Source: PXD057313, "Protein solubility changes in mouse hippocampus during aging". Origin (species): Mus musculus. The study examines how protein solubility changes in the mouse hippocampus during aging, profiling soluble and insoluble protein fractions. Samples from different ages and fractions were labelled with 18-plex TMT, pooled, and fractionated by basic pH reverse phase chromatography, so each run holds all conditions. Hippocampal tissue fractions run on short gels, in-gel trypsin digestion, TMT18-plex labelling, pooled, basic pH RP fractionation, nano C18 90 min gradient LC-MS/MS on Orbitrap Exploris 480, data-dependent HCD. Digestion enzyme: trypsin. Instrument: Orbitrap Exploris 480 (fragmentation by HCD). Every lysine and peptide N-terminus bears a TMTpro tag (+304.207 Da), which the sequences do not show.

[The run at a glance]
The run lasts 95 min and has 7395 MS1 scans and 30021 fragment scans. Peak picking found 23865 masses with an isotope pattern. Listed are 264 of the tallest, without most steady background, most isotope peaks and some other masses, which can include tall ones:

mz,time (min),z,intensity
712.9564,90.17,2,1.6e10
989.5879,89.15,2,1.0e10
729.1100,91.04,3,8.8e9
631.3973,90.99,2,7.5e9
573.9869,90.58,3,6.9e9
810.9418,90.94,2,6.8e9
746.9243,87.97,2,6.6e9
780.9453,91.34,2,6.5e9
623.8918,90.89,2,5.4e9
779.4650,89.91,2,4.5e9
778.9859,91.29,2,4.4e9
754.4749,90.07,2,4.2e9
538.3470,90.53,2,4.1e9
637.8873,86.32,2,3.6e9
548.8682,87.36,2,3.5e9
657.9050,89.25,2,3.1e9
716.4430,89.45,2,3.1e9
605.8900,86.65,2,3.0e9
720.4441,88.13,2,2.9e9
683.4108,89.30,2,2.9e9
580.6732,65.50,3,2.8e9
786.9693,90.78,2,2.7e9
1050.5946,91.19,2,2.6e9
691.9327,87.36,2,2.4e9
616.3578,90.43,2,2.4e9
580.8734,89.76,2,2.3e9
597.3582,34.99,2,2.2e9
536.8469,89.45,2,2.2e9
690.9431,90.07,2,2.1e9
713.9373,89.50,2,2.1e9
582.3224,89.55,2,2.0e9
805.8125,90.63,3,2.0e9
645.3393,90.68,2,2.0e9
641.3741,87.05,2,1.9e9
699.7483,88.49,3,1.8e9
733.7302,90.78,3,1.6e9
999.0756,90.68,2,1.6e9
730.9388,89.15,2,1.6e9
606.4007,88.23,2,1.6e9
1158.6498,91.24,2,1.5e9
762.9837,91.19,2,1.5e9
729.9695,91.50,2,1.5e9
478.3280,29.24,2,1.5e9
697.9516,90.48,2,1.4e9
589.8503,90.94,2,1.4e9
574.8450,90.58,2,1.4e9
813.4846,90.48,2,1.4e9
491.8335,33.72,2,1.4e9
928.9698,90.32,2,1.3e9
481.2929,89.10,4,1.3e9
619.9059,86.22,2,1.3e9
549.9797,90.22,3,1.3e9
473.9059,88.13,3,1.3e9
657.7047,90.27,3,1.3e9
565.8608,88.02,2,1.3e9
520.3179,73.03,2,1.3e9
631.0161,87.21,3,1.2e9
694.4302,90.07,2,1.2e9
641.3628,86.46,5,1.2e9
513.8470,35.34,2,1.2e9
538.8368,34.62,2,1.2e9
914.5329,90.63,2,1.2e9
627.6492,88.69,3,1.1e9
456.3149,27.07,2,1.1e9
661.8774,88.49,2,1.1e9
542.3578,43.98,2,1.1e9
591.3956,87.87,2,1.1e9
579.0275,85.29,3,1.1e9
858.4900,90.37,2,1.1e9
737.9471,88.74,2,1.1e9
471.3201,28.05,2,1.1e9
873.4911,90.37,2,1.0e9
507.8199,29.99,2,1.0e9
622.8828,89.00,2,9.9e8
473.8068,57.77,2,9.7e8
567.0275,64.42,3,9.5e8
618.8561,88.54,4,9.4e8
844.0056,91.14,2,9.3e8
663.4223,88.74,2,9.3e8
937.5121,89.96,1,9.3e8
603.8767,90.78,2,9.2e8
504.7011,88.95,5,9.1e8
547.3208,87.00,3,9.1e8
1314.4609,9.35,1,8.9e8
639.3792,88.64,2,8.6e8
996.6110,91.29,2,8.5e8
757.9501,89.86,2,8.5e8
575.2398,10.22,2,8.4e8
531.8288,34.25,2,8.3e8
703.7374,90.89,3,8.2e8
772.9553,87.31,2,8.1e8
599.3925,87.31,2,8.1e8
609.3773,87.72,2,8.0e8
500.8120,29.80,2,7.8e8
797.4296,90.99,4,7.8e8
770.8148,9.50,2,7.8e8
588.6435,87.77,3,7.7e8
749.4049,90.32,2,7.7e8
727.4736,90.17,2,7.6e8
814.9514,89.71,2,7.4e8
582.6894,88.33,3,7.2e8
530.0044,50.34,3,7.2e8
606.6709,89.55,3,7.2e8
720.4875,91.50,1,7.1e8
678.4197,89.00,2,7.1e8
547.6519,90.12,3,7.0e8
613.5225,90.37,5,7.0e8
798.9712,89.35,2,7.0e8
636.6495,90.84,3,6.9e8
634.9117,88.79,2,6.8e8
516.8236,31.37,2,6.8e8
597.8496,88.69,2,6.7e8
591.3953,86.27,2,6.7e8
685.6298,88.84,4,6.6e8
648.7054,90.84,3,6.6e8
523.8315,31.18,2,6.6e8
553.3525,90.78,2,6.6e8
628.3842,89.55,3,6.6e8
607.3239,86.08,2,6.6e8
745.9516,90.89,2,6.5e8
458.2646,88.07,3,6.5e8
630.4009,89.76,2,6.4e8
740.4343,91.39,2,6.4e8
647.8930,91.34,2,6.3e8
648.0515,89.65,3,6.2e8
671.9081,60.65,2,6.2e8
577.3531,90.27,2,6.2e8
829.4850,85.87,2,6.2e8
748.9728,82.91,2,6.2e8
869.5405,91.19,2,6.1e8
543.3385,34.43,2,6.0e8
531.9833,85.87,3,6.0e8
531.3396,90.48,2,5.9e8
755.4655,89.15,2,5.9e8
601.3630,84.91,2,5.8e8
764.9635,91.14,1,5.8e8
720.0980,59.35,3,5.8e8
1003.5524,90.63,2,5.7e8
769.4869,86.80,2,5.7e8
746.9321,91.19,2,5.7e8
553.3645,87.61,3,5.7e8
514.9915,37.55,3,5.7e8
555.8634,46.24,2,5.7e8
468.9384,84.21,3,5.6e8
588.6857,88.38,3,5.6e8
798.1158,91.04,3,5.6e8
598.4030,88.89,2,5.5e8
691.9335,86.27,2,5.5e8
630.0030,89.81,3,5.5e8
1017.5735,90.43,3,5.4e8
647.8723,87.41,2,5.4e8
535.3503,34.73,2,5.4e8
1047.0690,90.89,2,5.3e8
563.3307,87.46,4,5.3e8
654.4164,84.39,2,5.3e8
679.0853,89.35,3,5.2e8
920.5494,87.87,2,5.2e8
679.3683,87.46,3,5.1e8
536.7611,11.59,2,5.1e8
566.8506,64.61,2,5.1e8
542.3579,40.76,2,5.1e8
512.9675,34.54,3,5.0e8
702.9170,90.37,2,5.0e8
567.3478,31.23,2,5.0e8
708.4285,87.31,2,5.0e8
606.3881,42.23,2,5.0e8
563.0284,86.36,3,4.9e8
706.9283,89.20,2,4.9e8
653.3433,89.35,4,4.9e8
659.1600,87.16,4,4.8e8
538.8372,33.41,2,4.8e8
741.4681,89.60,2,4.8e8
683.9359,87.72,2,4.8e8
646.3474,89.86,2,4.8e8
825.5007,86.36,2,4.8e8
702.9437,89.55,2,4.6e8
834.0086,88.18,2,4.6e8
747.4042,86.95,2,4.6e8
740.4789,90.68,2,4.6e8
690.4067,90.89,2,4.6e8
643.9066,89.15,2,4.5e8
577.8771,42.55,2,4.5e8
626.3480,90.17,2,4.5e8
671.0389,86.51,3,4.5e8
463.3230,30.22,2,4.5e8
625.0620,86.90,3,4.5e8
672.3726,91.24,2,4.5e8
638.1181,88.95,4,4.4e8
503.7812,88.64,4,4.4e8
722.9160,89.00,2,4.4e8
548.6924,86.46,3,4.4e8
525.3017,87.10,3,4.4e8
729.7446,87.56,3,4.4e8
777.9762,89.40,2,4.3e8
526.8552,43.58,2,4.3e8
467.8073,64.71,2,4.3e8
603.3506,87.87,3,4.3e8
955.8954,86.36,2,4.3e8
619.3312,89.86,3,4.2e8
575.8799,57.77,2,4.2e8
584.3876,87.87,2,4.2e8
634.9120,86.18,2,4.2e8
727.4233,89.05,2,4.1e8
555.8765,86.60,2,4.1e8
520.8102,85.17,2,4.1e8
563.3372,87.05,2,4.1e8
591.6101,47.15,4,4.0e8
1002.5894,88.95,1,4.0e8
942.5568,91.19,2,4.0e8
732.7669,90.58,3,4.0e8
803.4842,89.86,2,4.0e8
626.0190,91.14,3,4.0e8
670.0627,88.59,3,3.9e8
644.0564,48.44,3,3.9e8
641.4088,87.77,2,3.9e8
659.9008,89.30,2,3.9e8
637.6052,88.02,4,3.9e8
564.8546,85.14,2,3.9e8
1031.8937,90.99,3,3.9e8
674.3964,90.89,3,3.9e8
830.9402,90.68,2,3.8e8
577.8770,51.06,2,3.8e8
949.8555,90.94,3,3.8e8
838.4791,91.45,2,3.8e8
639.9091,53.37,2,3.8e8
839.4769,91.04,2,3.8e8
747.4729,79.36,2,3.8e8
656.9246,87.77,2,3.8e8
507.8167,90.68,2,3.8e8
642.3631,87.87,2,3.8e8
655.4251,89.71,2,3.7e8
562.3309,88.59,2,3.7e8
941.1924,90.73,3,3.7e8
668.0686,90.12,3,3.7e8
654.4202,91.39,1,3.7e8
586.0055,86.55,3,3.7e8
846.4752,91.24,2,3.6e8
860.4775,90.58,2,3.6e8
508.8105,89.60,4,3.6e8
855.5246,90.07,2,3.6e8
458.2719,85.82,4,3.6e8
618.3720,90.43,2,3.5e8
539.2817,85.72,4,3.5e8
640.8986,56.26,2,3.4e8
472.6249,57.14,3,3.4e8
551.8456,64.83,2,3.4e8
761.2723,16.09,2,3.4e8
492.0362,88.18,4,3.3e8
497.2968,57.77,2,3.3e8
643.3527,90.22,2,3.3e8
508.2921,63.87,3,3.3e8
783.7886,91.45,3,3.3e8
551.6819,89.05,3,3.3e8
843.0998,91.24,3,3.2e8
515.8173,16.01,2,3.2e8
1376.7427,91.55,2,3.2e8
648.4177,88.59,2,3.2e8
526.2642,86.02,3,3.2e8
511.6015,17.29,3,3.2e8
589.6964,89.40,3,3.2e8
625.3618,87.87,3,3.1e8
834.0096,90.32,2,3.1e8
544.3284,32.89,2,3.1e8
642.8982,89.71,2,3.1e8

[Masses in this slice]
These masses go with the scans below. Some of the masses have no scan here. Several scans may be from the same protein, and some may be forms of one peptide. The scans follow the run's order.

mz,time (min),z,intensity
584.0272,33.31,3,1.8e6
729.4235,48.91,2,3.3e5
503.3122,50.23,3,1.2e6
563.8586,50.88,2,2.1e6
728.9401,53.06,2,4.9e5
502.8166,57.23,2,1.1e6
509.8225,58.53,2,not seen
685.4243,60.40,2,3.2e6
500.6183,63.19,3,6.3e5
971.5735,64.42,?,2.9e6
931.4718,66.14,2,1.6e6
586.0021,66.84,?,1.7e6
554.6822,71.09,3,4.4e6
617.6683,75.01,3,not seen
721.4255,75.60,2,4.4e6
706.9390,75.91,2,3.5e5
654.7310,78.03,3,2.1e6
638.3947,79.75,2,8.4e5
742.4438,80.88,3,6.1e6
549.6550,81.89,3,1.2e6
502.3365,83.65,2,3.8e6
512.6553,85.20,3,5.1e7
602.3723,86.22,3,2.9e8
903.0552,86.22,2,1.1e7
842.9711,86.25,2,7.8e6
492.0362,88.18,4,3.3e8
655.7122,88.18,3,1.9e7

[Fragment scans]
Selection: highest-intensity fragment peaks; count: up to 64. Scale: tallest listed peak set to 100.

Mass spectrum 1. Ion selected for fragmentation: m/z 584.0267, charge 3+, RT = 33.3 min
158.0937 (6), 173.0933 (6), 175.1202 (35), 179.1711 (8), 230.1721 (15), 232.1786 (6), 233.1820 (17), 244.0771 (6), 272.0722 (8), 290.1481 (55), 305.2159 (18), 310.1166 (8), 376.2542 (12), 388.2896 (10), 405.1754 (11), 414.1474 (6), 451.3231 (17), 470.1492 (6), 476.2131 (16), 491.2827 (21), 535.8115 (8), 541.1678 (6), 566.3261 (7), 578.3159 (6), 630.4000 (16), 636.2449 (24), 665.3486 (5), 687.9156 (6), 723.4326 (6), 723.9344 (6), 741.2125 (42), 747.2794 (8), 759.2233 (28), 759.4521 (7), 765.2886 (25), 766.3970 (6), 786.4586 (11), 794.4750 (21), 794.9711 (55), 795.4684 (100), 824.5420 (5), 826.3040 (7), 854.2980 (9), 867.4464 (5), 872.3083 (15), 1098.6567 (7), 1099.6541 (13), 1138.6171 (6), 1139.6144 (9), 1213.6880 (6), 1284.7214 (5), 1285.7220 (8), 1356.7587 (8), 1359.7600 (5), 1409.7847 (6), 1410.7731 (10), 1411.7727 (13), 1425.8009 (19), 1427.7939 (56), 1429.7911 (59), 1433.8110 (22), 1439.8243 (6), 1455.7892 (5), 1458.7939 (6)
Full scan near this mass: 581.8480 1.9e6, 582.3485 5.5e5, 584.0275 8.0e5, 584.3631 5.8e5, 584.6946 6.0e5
Peak labels: y1 at 451.3231; y6(2+) at 630.4000; y7(2+) at 687.9156; b1 at 376.2542; b2 at 491.2827; b3 at 578.3159; b4 at 665.3486; b5 at 766.3970; b6 at 867.4464; cleaved tag at 305.2159
Sequence: ADSSTTKK
Confidence: probable

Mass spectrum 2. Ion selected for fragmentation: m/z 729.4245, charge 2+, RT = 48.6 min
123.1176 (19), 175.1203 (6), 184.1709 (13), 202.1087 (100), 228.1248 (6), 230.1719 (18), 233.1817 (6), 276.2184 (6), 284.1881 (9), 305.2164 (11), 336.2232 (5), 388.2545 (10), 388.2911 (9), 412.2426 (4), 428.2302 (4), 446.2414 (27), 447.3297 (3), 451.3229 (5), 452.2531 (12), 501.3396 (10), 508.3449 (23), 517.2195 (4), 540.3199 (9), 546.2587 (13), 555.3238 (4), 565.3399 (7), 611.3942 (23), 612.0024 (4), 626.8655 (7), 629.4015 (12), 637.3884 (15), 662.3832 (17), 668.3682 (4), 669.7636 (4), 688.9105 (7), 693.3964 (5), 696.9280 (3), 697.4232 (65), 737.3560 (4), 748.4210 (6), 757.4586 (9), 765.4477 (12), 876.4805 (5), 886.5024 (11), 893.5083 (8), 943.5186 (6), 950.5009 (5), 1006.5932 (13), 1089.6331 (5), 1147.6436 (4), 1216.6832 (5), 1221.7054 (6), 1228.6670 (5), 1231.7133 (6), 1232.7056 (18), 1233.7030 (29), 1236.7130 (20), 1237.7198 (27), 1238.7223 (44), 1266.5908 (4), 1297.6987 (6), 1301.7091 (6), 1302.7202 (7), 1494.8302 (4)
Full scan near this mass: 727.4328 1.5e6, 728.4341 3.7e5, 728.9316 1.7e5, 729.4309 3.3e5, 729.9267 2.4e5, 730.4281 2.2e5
Peak labels: y1 at 451.3229; y2 at 508.3449; y3 at 637.3884; y4 at 765.4477; y5 at 893.5083; y6 at 1006.5932; b1 at 452.2531; b2 at 565.3399; b3 at 693.3964; b5 at 950.5009; y4-17 at 748.4210; y5-17 at 876.4805; b2-64 at 501.3396; b3-64 at 629.4015; b4-64 at 757.4586; b5-64 at 886.5024; b6-64 at 943.5186; precursor-64(2+) at 697.4232; cleaved tag at 305.2164
Sequence: M[Oxidation]LQQEGK
Confidence: secure

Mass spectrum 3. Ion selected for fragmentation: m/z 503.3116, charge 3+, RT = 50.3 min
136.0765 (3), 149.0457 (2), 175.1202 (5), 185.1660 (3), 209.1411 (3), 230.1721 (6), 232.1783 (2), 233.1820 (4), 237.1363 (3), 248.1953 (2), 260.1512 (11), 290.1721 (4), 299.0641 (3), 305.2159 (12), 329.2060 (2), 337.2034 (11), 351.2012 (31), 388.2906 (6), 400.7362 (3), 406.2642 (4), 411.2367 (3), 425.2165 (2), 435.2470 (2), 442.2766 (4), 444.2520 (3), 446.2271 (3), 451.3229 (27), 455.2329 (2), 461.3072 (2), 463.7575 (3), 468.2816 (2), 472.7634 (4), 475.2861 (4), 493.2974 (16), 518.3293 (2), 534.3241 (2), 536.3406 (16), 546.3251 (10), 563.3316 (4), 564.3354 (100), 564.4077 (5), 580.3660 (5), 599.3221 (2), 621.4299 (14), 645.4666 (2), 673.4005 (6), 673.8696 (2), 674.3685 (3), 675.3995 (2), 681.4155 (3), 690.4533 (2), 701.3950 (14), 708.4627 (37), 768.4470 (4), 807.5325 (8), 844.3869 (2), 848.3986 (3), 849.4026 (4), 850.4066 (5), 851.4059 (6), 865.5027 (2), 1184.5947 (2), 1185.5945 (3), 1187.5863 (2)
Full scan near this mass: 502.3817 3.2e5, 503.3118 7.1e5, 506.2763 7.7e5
Peak labels: y1 at 451.3229; y2 at 564.4077; y3 at 621.4299; y4 at 708.4627; y5 at 807.5325; b1 at 406.2642; b2 at 493.2974; b3 at 564.3354; b4 at 701.3950; b4(2+) at 351.2012; b5(2+) at 400.7362; b6(2+) at 444.2520; b7(2+) at 472.7634; y4-18 at 690.4533; b2-18 at 475.2861; b3-18 at 546.3251; b6-18(2+) at 435.2470; b7-18(2+) at 463.7575; a3 at 536.3406; a4 at 673.4005; int HV-28 at 209.1411; int HV at 237.1363; cleaved tag at 305.2159
Sequence: TSAHVSGIK
Confidence: secure

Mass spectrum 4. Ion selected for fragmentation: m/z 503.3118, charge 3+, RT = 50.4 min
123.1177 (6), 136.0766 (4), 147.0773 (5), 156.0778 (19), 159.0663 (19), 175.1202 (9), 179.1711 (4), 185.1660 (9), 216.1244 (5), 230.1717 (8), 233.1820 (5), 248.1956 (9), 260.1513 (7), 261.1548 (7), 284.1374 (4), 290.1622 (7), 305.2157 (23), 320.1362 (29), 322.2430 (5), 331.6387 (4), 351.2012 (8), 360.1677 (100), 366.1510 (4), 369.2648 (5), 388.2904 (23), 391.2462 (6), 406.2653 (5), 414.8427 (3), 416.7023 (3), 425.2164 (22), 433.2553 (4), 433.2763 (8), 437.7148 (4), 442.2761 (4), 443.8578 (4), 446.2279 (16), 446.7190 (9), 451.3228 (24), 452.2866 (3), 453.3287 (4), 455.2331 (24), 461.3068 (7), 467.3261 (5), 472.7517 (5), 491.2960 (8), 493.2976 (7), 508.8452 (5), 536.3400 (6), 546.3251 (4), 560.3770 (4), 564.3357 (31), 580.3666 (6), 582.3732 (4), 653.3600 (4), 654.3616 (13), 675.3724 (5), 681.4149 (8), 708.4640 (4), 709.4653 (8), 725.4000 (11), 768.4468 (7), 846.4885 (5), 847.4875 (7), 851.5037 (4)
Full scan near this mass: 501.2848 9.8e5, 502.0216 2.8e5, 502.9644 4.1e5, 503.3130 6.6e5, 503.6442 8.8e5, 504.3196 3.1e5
The same precursor as scan 3 and at about the same time. The peaks in common include scan 3's b1, b2, b3, b4(2+), y1 and y4.
Peak labels: y1 at 451.3228; y4 at 708.4640; b1 at 406.2653; b2 at 493.2976; b3 at 564.3357; b4(2+) at 351.2012; b3-18 at 546.3251; a3 at 536.3400; cleaved tag at 305.2157
Sequence: TSAHVSGIK
Confidence: probable

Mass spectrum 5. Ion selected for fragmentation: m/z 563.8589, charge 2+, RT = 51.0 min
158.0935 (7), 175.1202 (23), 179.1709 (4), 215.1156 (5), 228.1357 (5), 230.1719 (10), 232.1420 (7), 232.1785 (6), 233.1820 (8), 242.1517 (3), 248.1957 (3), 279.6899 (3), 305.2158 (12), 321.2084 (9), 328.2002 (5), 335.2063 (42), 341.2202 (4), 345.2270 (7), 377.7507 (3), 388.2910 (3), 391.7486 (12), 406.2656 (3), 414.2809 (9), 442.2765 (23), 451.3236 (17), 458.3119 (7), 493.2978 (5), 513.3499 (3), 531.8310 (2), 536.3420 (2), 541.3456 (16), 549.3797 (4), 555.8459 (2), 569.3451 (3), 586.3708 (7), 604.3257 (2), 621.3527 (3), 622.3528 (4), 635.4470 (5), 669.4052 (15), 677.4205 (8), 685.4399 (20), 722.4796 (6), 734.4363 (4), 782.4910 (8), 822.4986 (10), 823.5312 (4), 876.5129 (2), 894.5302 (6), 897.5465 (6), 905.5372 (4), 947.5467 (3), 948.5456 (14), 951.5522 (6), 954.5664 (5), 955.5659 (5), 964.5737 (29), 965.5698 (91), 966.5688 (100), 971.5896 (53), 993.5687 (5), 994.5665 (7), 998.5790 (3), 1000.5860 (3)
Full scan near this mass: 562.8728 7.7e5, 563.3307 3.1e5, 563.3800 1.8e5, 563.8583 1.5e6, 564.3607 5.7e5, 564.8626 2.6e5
Peak labels: y1 at 175.1202; y2 at 232.1420; y3 at 345.2270; y4 at 458.3119; y5 at 586.3708; y6 at 685.4399; b1 at 442.2765; b2 at 541.3456; b3 at 669.4052; b4 at 782.4910; b4(2+) at 391.7486; y1-17 at 158.0935; y2-17 at 215.1156; y3-17 at 328.2002; y5-17 at 569.3451; a1 at 414.2809; a2 at 513.3499; int VQL at 341.2202; cleaved tag at 305.2158
Sequence: HVQLLGR
Confidence: secure

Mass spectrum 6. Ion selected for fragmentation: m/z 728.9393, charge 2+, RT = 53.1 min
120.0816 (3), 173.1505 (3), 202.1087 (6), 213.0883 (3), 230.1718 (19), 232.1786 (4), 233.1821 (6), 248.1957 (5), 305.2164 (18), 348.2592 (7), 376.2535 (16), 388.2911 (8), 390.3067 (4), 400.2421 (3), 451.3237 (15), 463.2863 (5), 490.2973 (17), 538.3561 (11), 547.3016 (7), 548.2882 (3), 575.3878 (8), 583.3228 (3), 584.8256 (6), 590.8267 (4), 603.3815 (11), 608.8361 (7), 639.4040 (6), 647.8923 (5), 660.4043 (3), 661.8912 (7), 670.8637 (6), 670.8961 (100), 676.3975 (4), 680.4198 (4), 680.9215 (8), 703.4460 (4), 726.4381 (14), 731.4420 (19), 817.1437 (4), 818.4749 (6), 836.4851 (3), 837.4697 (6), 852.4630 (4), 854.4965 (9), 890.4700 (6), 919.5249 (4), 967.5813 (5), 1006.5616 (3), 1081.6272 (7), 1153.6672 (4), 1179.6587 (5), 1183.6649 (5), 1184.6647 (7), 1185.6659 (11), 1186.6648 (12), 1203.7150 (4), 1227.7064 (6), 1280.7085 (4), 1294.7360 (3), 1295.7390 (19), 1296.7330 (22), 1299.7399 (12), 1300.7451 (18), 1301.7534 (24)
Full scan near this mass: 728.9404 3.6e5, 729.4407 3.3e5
Peak labels: y1 at 451.3237; y2 at 538.3561; y3 at 639.4040; y4 at 726.4381; y5 at 854.4965; y6 at 967.5813; y7 at 1081.6272; b1 at 376.2535; b2 at 490.2973; b3 at 603.3815; b4 at 731.4420; b5 at 818.4749; b6 at 919.5249; b7 at 1006.5616; y5-18 at 836.4851; y5-17 at 837.4697; a1 at 348.2592; a3 at 575.3878; a4 at 703.4460; cleaved tag at 305.2164
Sequence: ANLQSTSK
Confidence: secure

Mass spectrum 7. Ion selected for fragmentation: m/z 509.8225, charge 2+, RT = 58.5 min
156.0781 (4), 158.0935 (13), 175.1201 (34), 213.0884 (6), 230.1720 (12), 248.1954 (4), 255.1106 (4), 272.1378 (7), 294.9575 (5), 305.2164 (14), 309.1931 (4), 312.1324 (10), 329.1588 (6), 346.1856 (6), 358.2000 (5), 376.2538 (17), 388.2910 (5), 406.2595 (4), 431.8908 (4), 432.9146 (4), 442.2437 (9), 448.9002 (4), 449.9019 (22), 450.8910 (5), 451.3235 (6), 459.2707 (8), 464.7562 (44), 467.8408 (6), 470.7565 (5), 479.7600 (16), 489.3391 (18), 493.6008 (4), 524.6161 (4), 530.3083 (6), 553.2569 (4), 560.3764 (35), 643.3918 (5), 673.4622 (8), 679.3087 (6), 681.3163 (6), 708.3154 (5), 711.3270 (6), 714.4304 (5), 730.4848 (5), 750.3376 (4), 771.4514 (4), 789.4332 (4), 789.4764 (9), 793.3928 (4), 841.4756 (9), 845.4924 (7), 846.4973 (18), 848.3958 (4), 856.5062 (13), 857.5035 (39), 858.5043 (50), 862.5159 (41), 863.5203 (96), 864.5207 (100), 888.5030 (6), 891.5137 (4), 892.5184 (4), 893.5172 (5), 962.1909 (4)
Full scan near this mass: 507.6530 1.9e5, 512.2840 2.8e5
Peak labels: y1 at 175.1201; y3 at 346.1856; y4 at 459.2707; y5 at 530.3083; y6 at 643.3918; b1 at 376.2538; b2 at 489.3391; b3 at 560.3764; b4 at 673.4622; b5 at 730.4848; y1-17 at 158.0935; y2-17 at 272.1378; y3-17 at 329.1588; y4-17 at 442.2437; cleaved tag at 305.2164
Sequence: ALALGNR
Confidence: secure

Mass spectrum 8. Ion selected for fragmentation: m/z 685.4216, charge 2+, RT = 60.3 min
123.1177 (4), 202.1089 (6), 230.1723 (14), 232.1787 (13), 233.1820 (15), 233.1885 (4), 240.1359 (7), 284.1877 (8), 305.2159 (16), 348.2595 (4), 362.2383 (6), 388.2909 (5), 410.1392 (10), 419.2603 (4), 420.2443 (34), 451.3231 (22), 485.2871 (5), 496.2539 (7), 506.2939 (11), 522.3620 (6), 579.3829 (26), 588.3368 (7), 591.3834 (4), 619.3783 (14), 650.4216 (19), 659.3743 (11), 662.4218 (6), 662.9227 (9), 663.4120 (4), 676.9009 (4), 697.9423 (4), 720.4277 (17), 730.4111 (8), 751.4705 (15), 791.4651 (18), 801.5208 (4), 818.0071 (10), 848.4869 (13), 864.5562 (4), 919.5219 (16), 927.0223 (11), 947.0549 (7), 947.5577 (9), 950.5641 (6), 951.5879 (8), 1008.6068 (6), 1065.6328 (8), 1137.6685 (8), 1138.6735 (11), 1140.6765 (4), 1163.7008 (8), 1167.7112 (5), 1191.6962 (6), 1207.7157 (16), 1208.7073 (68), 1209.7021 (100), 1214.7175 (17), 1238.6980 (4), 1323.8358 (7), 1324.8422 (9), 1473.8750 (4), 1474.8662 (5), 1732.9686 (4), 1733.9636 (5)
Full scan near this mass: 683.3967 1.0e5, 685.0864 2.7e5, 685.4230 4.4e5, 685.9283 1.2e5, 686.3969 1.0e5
Peak labels: y1 at 451.3231; y2 at 522.3620; y3 at 579.3829; y4 at 650.4216; y5 at 751.4705; y6 at 864.5562; y7 at 951.5879; y8 at 1008.6068; b1 at 362.2383; b2 at 419.2603; b3 at 506.2939; b4 at 619.3783; b5 at 720.4277; b6 at 791.4651; b7 at 848.4869; b8 at 919.5219; a4 at 591.3834; cleaved tag at 305.2159
Sequence: GGSLTAGAK
Confidence: secure

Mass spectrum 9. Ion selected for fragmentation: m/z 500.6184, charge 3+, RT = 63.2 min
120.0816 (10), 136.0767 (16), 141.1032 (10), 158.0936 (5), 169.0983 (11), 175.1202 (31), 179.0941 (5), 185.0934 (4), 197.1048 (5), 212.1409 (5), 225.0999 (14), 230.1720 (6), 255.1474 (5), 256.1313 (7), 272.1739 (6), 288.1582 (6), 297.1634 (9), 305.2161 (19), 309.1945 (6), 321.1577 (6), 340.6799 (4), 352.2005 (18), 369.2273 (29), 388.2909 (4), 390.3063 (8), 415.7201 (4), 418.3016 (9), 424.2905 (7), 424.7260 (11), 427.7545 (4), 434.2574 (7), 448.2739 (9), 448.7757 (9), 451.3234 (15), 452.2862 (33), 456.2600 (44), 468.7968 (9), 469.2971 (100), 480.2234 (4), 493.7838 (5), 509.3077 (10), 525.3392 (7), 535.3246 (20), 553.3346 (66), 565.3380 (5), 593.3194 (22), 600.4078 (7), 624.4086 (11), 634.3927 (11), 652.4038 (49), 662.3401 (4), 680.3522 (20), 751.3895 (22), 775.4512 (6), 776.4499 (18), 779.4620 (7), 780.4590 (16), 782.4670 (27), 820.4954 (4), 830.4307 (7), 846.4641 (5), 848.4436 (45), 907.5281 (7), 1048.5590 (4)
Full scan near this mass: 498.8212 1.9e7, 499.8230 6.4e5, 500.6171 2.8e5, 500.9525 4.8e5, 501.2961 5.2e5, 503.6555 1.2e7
Peak labels: y1 at 175.1202; y2 at 272.1739; y3 at 369.2273; y4 at 456.2600; y5 at 593.3194; y5(2+) at 297.1634; y6 at 680.3522; y6(2+) at 340.6799; y7 at 751.3895; y8 at 848.4436; y8(2+) at 424.7260; y10 at 1048.5590; b1 at 452.2862; b2 at 553.3346; b3 at 652.4038; b5 at 820.4954; b6 at 907.5281; y1-17 at 158.0936; y2-17 at 255.1474; y3-17 at 352.2005; y5-18(2+) at 288.1582; y6-18 at 662.3401; y8-18 at 830.4307; y8-18(2+) at 415.7201; b2-18 at 535.3246; b3-18 at 634.3927; a1 at 424.2905; a2 at 525.3392; a3 at 624.4086; int PA-28 at 141.1032; int PA at 169.0983; int SP at 185.0934; int SH-28 at 197.1048; int SH at 225.0999; int PAS at 256.1313; int PASHS at 480.2234; F immonium at 120.0816; cleaved tag at 305.2161
Sequence: FTVPASHSPPR
Confidence: secure

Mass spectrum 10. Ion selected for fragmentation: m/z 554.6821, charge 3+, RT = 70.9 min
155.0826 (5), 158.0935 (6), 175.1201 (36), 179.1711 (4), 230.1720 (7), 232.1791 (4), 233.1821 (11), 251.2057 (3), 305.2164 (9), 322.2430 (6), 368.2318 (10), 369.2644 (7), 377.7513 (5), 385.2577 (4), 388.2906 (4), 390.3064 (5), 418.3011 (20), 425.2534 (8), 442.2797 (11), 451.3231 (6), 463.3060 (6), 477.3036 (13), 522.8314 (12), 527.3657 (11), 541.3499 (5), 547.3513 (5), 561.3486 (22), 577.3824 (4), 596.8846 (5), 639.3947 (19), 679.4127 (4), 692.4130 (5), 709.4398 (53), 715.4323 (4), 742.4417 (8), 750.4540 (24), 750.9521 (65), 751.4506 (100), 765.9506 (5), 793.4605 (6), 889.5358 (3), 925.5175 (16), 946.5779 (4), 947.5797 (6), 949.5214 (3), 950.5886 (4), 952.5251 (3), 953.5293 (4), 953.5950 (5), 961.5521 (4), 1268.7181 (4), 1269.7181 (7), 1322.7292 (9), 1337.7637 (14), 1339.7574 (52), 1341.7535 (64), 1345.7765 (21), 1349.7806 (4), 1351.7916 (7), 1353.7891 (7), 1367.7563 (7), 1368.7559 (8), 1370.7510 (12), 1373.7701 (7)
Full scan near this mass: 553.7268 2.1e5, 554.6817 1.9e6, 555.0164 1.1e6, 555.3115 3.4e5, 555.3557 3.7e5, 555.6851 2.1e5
Peak labels: y1 at 175.1201; y3 at 385.2577; y4 at 442.2797; y5 at 541.3499; y7 at 709.4398; y9 at 925.5175; b1(2+) at 369.2644; b3 at 953.5950; b3(2+) at 477.3036; b5(2+) at 561.3486; b7(2+) at 639.3947; y1-17 at 158.0935; y3-17 at 368.2318; y4-17 at 425.2534; y7-17 at 692.4130; b8-17(2+) at 679.4127; cleaved tag at 305.2164
Sequence: KSEPAVGPLR
Confidence: secure

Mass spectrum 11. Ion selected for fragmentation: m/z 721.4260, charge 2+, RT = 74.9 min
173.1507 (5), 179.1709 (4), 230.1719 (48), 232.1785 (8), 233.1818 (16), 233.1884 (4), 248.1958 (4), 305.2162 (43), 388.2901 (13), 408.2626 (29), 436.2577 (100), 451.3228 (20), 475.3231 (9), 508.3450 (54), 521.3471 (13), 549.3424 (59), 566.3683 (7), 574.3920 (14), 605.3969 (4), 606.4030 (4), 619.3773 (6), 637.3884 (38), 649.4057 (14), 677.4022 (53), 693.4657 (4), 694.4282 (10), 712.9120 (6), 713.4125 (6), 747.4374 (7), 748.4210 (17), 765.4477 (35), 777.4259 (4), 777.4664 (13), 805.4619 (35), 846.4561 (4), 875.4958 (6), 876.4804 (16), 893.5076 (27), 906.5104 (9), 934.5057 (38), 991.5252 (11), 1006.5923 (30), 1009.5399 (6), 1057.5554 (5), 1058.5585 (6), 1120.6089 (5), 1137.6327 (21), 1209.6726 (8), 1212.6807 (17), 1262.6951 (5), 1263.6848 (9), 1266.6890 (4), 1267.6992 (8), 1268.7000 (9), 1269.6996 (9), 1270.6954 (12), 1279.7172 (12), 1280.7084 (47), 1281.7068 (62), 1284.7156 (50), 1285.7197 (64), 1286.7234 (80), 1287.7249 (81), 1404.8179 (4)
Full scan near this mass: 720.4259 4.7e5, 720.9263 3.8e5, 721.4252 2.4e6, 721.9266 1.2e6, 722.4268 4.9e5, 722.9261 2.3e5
Compared with scan 2, the neutral mass is about 16.00 Da lighter. The peaks in common include that scan's y1, y2, y3, y4, y5 and y6. Moved by the same mass: scan 2's b1 to 436.2577, b2 to 549.3424, b3 to 677.4022, b5 to 934.5057.
Peak labels: y1 at 451.3228; y2 at 508.3450; y3 at 637.3884; y4 at 765.4477; y5 at 893.5076; y6 at 1006.5923; b1 at 436.2577; b2 at 549.3424; b3 at 677.4022; b4 at 805.4619; b5 at 934.5057; b6 at 991.5252; y3-18 at 619.3773; y4-18 at 747.4374; y4-17 at 748.4210; y5-18 at 875.4958; y5-17 at 876.4804; a1 at 408.2626; a2 at 521.3471; a3 at 649.4057; a4 at 777.4664; a5 at 906.5104; precursor-17(2+) at 712.9120; cleaved tag at 305.2162; precursor-17(2+)+i at 713.4125
Sequence: MLQQEGK
Confidence: secure

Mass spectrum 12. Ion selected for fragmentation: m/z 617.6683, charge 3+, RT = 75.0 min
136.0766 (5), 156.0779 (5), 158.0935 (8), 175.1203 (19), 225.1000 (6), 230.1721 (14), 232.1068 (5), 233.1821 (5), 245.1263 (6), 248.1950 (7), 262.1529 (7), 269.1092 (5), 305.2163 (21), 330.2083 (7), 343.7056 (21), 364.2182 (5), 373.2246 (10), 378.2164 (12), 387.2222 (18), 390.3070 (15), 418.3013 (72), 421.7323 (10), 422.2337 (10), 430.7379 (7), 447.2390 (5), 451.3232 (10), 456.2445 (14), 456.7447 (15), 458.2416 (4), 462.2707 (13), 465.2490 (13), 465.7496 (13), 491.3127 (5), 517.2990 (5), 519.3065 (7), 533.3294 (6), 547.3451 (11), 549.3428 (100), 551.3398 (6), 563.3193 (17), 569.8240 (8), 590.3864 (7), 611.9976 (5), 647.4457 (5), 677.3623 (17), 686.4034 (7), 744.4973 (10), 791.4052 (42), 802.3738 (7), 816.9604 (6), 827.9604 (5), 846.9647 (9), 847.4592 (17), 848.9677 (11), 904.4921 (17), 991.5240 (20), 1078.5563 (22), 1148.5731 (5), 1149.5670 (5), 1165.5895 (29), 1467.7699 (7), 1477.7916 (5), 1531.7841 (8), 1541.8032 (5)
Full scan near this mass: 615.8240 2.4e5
Peak labels: y1 at 175.1203; y2 at 262.1529; y4 at 462.2707; y5 at 563.3193; y6 at 677.3623; y7 at 791.4052; y8 at 904.4921; y9 at 991.5240; y10 at 1078.5563; y11 at 1165.5895; b1 at 418.3013; b2 at 549.3428; b3 at 686.4034; b3(2+) at 343.7056; b4(2+) at 387.2222; b5(2+) at 430.7379; y1-17 at 158.0935; y2-17 at 245.1263; y11-17 at 1148.5731; b4-18(2+) at 378.2164; b5-18(2+) at 421.7323; b6-18(2+) at 465.2490; a1 at 390.3070; int HS at 225.1000; int MH at 269.1092; cleaved tag at 305.2163; b5-18(2+)+i at 422.2337; b6-18(2+)+i at 465.7496; y11-17+i at 1149.5670
Sequence: LMHSSSLNNTSISR
Confidence: secure

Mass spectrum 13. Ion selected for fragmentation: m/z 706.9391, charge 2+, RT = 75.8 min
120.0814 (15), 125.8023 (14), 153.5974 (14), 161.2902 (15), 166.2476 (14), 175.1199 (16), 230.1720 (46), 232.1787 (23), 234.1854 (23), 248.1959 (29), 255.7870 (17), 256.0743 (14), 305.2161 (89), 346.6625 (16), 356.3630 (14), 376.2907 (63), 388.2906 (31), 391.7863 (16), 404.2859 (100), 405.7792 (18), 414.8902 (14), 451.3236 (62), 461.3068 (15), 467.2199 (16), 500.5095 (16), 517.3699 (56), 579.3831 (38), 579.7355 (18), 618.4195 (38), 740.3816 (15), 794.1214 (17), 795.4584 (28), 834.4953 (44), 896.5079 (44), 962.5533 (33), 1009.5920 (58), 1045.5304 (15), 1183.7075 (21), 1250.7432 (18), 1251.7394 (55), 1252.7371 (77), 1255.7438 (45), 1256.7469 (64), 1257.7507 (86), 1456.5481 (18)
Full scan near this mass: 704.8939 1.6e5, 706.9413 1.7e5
Peak labels: y1 at 451.3236; y2 at 579.3831; y4 at 795.4584; y5 at 896.5079; y6 at 1009.5920; b1 at 404.2859; b2 at 517.3699; b3 at 618.4195; b5 at 834.4953; b6 at 962.5533; a1 at 376.2907; cleaved tag at 305.2161
Sequence: VLTSEQK
Confidence: secure

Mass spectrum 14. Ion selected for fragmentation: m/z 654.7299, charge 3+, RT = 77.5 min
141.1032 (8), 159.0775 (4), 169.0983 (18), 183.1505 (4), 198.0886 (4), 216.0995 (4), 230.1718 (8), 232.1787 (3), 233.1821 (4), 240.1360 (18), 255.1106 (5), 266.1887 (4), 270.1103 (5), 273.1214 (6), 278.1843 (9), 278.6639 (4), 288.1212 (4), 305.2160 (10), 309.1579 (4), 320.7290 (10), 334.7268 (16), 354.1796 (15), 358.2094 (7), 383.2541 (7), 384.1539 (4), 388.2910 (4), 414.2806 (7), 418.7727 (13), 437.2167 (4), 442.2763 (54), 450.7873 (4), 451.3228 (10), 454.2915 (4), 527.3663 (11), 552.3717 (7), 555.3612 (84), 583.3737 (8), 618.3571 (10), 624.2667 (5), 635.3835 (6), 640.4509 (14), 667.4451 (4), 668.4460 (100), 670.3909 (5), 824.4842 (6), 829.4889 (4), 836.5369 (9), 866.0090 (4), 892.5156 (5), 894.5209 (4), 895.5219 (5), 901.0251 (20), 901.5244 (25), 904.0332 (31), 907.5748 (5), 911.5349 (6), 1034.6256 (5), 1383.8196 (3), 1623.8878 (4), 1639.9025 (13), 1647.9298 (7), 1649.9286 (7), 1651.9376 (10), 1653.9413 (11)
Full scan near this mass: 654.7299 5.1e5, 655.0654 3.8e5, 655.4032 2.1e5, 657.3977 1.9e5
Peak labels: y1 at 451.3228; y2 at 552.3717; y5 at 824.4842; y7 at 1034.6256; b3 at 635.3835; b5 at 829.4889; b10(2+) at 670.3909; b3-17 at 618.3571; b4-17(2+) at 358.2094; b6-17 at 911.5349; cleaved tag at 305.2160
Sequence: SSRPPVPISNATK
Confidence: probable

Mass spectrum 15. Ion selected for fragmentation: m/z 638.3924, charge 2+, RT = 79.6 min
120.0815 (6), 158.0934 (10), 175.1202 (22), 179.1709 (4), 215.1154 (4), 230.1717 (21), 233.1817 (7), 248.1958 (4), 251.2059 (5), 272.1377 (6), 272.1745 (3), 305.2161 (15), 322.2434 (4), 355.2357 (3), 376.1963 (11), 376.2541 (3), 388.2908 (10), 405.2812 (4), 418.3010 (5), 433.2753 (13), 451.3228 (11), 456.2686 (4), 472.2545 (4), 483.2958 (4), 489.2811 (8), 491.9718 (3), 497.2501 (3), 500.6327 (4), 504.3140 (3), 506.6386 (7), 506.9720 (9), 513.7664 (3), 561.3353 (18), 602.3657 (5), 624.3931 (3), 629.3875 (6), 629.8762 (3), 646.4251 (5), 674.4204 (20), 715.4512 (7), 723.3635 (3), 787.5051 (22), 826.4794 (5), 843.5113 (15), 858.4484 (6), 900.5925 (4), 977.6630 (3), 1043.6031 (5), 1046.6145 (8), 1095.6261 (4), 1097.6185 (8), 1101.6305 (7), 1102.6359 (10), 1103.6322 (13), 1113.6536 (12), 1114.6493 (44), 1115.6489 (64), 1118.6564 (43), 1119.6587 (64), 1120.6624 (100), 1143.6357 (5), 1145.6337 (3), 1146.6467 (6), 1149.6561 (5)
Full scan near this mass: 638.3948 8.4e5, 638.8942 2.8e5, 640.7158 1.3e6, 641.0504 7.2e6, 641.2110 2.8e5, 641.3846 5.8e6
Peak labels: y1 at 175.1202; y4 at 376.1963; y5 at 489.2811; y6 at 602.3657; y7 at 715.4512; y8 at 843.5113; b1 at 433.2753; b2 at 561.3353; b3 at 674.4204; b4 at 787.5051; b5 at 900.5925; y1-17 at 158.0934; y2-17 at 215.1154; y3-17 at 272.1377; y5-17 at 472.2545; y8-17 at 826.4794; a1 at 405.2812; a3 at 646.4251; precursor-18(2+) at 629.3875; precursor-17(2+) at 629.8762; int QLL at 355.2357; cleaved tag at 305.2161
Sequence: QQLLISGGR
Confidence: secure

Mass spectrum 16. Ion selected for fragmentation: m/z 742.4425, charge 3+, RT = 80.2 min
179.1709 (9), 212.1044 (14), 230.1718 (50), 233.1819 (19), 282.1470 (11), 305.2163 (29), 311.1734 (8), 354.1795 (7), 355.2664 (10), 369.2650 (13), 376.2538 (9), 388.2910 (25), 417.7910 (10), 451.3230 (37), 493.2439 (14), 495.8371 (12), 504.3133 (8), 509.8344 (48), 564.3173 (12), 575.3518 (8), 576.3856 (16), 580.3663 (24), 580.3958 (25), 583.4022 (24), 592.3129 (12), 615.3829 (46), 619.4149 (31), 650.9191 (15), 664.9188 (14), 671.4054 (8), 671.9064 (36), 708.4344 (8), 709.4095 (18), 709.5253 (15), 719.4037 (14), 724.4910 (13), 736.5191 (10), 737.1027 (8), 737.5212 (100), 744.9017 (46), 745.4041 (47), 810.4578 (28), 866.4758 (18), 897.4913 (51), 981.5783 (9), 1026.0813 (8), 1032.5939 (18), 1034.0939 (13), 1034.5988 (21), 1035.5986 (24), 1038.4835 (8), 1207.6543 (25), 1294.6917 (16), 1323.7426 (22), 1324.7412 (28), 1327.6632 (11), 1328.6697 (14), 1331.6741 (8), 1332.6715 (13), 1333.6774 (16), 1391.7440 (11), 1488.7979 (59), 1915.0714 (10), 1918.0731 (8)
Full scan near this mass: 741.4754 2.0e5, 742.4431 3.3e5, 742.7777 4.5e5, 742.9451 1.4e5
Peak labels: y1 at 451.3230; y2 at 580.3663; y3 at 709.4095; y4 at 810.4578; y5 at 897.4913; y8 at 1207.6543; y9 at 1294.6917; y10 at 1391.7440; y11 at 1488.7979; y11(2+) at 744.9017; b1 at 737.5212; b1(2+) at 369.2650; b2(2+) at 417.7910; b4(2+) at 509.8344; b6(2+) at 615.3829; b7(2+) at 664.9188; b8(2+) at 708.4344; a1 at 709.5253; int PN at 212.1044; int PPS at 282.1470; int PNV at 311.1734; int PPSPN at 493.2439; int PPSPNV at 592.3129; cleaved tag at 305.2163; y11(2+)+i at 745.4041
Sequence: KPPSPNVSTEEK
Confidence: secure
Likely interfering peptide: AQAGSFPAK [z=2] - b2 at 504.3133; b3 at 575.3518; y3 at 619.4149; b5 at 719.4037; b6 at 866.4758; y7 at 981.5783

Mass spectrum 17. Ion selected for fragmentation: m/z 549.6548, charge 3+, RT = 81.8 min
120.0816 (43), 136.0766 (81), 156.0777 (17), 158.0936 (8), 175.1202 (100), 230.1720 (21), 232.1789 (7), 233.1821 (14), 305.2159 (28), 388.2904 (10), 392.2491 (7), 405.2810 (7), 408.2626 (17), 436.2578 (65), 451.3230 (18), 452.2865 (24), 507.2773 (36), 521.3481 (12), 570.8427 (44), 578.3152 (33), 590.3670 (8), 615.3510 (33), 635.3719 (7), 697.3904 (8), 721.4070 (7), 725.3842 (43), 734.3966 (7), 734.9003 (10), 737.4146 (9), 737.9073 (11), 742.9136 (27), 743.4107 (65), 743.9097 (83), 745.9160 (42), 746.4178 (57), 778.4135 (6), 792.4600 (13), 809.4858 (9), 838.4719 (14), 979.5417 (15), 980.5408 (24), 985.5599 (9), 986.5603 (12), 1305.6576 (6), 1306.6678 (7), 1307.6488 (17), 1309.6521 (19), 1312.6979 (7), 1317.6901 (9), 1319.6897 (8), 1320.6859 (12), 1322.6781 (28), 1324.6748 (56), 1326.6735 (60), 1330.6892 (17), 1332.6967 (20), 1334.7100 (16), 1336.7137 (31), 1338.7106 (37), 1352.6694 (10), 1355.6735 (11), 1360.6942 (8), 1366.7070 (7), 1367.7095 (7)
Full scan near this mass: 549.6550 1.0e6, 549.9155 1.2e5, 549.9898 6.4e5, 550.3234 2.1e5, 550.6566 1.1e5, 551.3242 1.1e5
Peak labels: y1 at 175.1202; y4 at 809.4858; y7(2+) at 570.8427; b1 at 392.2491; b2 at 507.2773; b3 at 578.3152; b4 at 725.3842; b5 at 838.4719; y1-17 at 158.0936; y4-17 at 792.4600; a4 at 697.3904; int SKD at 635.3719; F immonium at 120.0816; cleaved tag at 305.2159
Sequence: SDAFLSKDR
Confidence: secure

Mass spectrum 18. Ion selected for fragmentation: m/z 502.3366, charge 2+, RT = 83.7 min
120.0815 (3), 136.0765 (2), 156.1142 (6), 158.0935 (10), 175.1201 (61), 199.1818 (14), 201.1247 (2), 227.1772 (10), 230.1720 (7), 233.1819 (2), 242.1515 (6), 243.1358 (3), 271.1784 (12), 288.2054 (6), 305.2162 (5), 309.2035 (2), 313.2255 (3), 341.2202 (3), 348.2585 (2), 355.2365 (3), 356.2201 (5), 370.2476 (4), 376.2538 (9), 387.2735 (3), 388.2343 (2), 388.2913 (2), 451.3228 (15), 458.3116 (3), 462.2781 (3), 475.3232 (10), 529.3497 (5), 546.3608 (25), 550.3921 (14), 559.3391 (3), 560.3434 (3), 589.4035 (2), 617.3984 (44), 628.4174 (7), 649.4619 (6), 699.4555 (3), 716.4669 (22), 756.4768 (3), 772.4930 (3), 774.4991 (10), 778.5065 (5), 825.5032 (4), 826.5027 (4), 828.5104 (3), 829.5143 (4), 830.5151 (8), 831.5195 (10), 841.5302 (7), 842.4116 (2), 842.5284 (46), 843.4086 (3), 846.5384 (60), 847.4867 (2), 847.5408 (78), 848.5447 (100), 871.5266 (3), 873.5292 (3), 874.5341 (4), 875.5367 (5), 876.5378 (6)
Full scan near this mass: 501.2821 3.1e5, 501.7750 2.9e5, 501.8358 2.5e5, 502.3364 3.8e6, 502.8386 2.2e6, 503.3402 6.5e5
Peak labels: y1 at 175.1201; y2 at 288.2054; y3 at 387.2735; y4 at 458.3116; y6 at 628.4174; b1 at 376.2538; b3 at 546.3608; b4 at 617.3984; b5 at 716.4669; y1-17 at 158.0935; y2-17 at 271.1784; y3-17 at 370.2476; a1 at 348.2585; a4 at 589.4035; int AVA at 242.1515; int AVAV at 341.2202; cleaved tag at 305.2162
Sequence: AAVAVLR
Confidence: uncertain
Runners-up: AVAAVLR (outside chance)
The peaks leave doubt about the order of one residue pair.

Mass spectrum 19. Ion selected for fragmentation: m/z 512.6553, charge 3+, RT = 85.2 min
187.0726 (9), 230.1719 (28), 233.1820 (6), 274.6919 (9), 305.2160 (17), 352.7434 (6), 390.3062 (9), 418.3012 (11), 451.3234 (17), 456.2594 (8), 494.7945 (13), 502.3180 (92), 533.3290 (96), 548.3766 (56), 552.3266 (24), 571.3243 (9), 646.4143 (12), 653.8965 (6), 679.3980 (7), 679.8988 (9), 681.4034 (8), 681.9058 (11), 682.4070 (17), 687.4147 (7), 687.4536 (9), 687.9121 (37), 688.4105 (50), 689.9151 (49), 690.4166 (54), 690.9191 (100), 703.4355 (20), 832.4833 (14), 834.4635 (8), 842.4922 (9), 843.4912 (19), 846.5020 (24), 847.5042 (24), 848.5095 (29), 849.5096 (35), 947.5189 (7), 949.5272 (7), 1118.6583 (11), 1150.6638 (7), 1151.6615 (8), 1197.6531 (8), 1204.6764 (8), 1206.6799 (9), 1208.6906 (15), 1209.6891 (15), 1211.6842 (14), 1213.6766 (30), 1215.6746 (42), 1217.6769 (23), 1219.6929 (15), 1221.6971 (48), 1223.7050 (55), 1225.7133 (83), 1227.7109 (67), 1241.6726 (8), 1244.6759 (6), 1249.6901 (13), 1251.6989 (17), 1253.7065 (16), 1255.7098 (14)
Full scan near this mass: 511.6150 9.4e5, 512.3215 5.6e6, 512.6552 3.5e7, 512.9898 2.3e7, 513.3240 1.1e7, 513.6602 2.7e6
Peak labels: y1 at 451.3234; y2 at 548.3766; y2(2+) at 274.6919; y3(2+) at 352.7434; y6(2+) at 502.3180; y7 at 1118.6583; b1 at 418.3012; b2 at 533.3290; b3 at 646.4143; b4 at 703.4355; b5 at 832.4833; b6(2+) at 494.7945; y3-17 at 687.4536; a1 at 390.3062; int LGER at 456.2594; cleaved tag at 305.2160
Sequence: LDLGERPK
Confidence: secure

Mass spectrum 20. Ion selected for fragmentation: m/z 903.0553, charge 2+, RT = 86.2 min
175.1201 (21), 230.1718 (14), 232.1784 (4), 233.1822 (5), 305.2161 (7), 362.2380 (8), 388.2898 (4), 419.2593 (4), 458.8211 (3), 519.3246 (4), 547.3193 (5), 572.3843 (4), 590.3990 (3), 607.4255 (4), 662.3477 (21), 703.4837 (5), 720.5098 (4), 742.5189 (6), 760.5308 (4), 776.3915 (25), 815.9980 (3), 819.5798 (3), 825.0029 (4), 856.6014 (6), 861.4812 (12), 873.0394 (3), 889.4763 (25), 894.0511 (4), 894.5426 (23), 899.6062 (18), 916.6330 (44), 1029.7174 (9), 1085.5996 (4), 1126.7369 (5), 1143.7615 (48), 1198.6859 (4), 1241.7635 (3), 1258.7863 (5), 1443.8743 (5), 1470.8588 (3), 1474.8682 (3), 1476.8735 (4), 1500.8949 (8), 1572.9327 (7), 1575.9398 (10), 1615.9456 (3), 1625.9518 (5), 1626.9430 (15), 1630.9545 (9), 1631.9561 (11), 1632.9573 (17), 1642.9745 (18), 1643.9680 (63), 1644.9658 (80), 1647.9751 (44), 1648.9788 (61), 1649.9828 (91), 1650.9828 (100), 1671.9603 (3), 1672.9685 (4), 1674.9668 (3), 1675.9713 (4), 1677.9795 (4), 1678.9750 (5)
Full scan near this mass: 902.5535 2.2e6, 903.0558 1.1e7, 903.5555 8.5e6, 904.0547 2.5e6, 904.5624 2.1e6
Peak labels: y1 at 175.1201; y2 at 607.4255; y3 at 720.5098; y4 at 819.5798; y5 at 916.6330; y5(2+) at 458.8211; y6 at 1029.7174; y7 at 1143.7615; y7(2+) at 572.3843; y8 at 1258.7863; y10 at 1443.8743; b1 at 362.2380; b2 at 419.2593; b3 at 547.3193; b4 at 662.3477; b5 at 776.3915; b6 at 889.4763; b8 at 1085.5996; b9 at 1198.6859; b10(2+) at 815.9980; y2-17 at 590.3990; y3-17 at 703.4837; y5-17 at 899.6062; y7-17 at 1126.7369; y8-17 at 1241.7635; a3 at 519.3246; a6 at 861.4812; precursor-18(2+) at 894.0511; precursor-17(2+) at 894.5426; int PVLK at 742.5189; cleaved tag at 305.2161
Sequence: GGQDNIPVLKR
Confidence: secure

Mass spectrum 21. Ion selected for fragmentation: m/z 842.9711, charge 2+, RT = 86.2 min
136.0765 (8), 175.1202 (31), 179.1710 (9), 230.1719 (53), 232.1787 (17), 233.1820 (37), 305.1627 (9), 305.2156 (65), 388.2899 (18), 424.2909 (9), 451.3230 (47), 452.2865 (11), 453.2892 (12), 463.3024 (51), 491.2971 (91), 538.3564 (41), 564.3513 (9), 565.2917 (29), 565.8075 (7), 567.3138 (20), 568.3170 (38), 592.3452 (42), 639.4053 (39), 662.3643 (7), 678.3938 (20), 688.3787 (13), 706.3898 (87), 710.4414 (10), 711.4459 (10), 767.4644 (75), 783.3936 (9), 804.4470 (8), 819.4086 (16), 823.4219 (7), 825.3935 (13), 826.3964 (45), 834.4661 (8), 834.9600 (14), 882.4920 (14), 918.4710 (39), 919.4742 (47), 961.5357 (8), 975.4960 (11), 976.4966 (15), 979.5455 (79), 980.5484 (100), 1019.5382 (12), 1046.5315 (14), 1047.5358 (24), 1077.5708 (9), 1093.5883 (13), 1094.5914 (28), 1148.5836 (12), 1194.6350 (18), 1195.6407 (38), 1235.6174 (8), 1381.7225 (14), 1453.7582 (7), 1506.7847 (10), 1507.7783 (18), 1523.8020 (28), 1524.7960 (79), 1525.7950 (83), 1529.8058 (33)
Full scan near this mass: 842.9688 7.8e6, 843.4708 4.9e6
Peak labels: y1 at 451.3230; y2 at 538.3564; y3 at 639.4053; y4 at 710.4414; y5 at 767.4644; y6 at 882.4920; y7 at 979.5455; y8 at 1093.5883; y9 at 1194.6350; b1 at 491.2971; b2 at 592.3452; b3 at 706.3898; b5 at 918.4710; b6 at 975.4960; b7 at 1046.5315; y7-18 at 961.5357; b3-18 at 688.3787; a1 at 463.3024; a2 at 564.3513; a3 at 678.3938; cleaved tag at 305.2156
Sequence: WTNPDGATSK
Confidence: secure

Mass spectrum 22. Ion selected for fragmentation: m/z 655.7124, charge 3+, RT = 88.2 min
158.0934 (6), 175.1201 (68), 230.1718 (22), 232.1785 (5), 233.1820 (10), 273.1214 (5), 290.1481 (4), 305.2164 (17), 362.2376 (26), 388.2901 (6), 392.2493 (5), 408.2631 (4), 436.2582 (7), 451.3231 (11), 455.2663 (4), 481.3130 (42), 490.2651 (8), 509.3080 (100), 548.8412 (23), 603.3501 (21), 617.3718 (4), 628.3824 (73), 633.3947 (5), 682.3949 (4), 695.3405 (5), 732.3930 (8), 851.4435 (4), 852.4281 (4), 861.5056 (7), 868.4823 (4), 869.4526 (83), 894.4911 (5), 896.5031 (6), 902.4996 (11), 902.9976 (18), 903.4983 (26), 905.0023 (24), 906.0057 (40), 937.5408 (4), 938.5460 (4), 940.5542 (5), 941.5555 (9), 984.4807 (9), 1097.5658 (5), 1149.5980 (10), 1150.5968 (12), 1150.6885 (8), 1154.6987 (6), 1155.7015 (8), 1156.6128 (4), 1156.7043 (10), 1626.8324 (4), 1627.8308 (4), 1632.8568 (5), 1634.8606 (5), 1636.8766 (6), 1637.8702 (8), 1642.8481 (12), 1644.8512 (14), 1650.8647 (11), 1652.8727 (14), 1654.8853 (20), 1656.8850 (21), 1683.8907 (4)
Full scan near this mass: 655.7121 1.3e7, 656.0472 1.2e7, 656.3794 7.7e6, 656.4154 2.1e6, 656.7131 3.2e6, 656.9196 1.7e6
Peak labels: y1 at 175.1201; y2 at 290.1481; y4 at 490.2651; y5 at 603.3501; y6 at 732.3930; y7 at 869.4526; y8 at 984.4807; y9 at 1097.5658; b1 at 436.2582; b4(2+) at 548.8412; b5(2+) at 617.3718; y1-17 at 158.0934; y2-17 at 273.1214; y7-18 at 851.4435; y7-17 at 852.4281; a1 at 408.2631; cleaved tag at 305.2164
Sequence: MKLDHELSLDR
Confidence: secure

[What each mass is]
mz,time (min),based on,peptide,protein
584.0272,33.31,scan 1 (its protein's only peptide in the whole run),ADSSTTKK,Dek (rests on one peptide)
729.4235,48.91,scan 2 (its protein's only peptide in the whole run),M[Oxidation]LQQEGK,Pycr3 (rests on one peptide)
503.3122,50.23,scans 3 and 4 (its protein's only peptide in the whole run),TSAHVSGIK,Stag1 (rests on one peptide)
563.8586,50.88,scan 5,HVQLLGR,Cyfip2 (or a close relative)
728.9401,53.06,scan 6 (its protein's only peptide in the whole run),ANLQSTSK,Dmxl1 (rests on one peptide)
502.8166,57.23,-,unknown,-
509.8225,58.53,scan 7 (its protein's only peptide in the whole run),ALALGNR,Gpr17 (rests on one peptide)
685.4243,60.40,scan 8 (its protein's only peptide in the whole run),GGSLTAGAK,Chd5 (rests on one peptide)
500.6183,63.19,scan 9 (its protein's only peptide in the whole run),FTVPASHSPPR,Nyap2 (rests on one peptide)
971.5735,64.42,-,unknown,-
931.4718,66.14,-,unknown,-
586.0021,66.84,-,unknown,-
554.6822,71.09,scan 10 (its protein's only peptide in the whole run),KSEPAVGPLR,Sorbs2 (rests on one peptide)
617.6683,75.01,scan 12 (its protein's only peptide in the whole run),LMHSSSLNNTSISR,Pde4b (rests on one peptide)
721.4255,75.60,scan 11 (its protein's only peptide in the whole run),MLQQEGK,Pycr3 (rests on one peptide)
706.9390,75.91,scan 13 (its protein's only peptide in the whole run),VLTSEQK,Uck2 (rests on one peptide)
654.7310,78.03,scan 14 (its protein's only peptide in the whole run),SSRPPVPISNATK,Camsap1 (rests on one peptide)
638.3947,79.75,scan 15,QQLLISGGR,Dmxl2
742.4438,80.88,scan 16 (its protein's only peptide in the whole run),KPPSPNVSTEEK,Inpp4b (rests on one peptide)
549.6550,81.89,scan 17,SDAFLSKDR,Dmxl2
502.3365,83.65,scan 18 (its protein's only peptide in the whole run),AAVAVLR (only a guess),"Ccn4 (or a close relative), if the peptide is right (rests on one peptide)"
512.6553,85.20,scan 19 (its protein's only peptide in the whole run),LDLGERPK,Cfap418 (rests on one peptide)
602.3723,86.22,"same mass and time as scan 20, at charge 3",GGQDNIPVLKR,Atp1a3
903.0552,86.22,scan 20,GGQDNIPVLKR,Atp1a3
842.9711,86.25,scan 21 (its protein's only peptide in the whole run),WTNPDGATSK,Tns2 (rests on one peptide)
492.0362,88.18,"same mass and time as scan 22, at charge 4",MKLDHELSLDR,Dmxl2
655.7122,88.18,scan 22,MKLDHELSLDR,Dmxl2

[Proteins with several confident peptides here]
- Scans 15, 17 and 22: 3 peptides of DmX-like protein 2 (Dmxl2, Q8BPN8). These scans cover residues 444-454, 1152-1160 and 2908-2916 of its 3032 residues.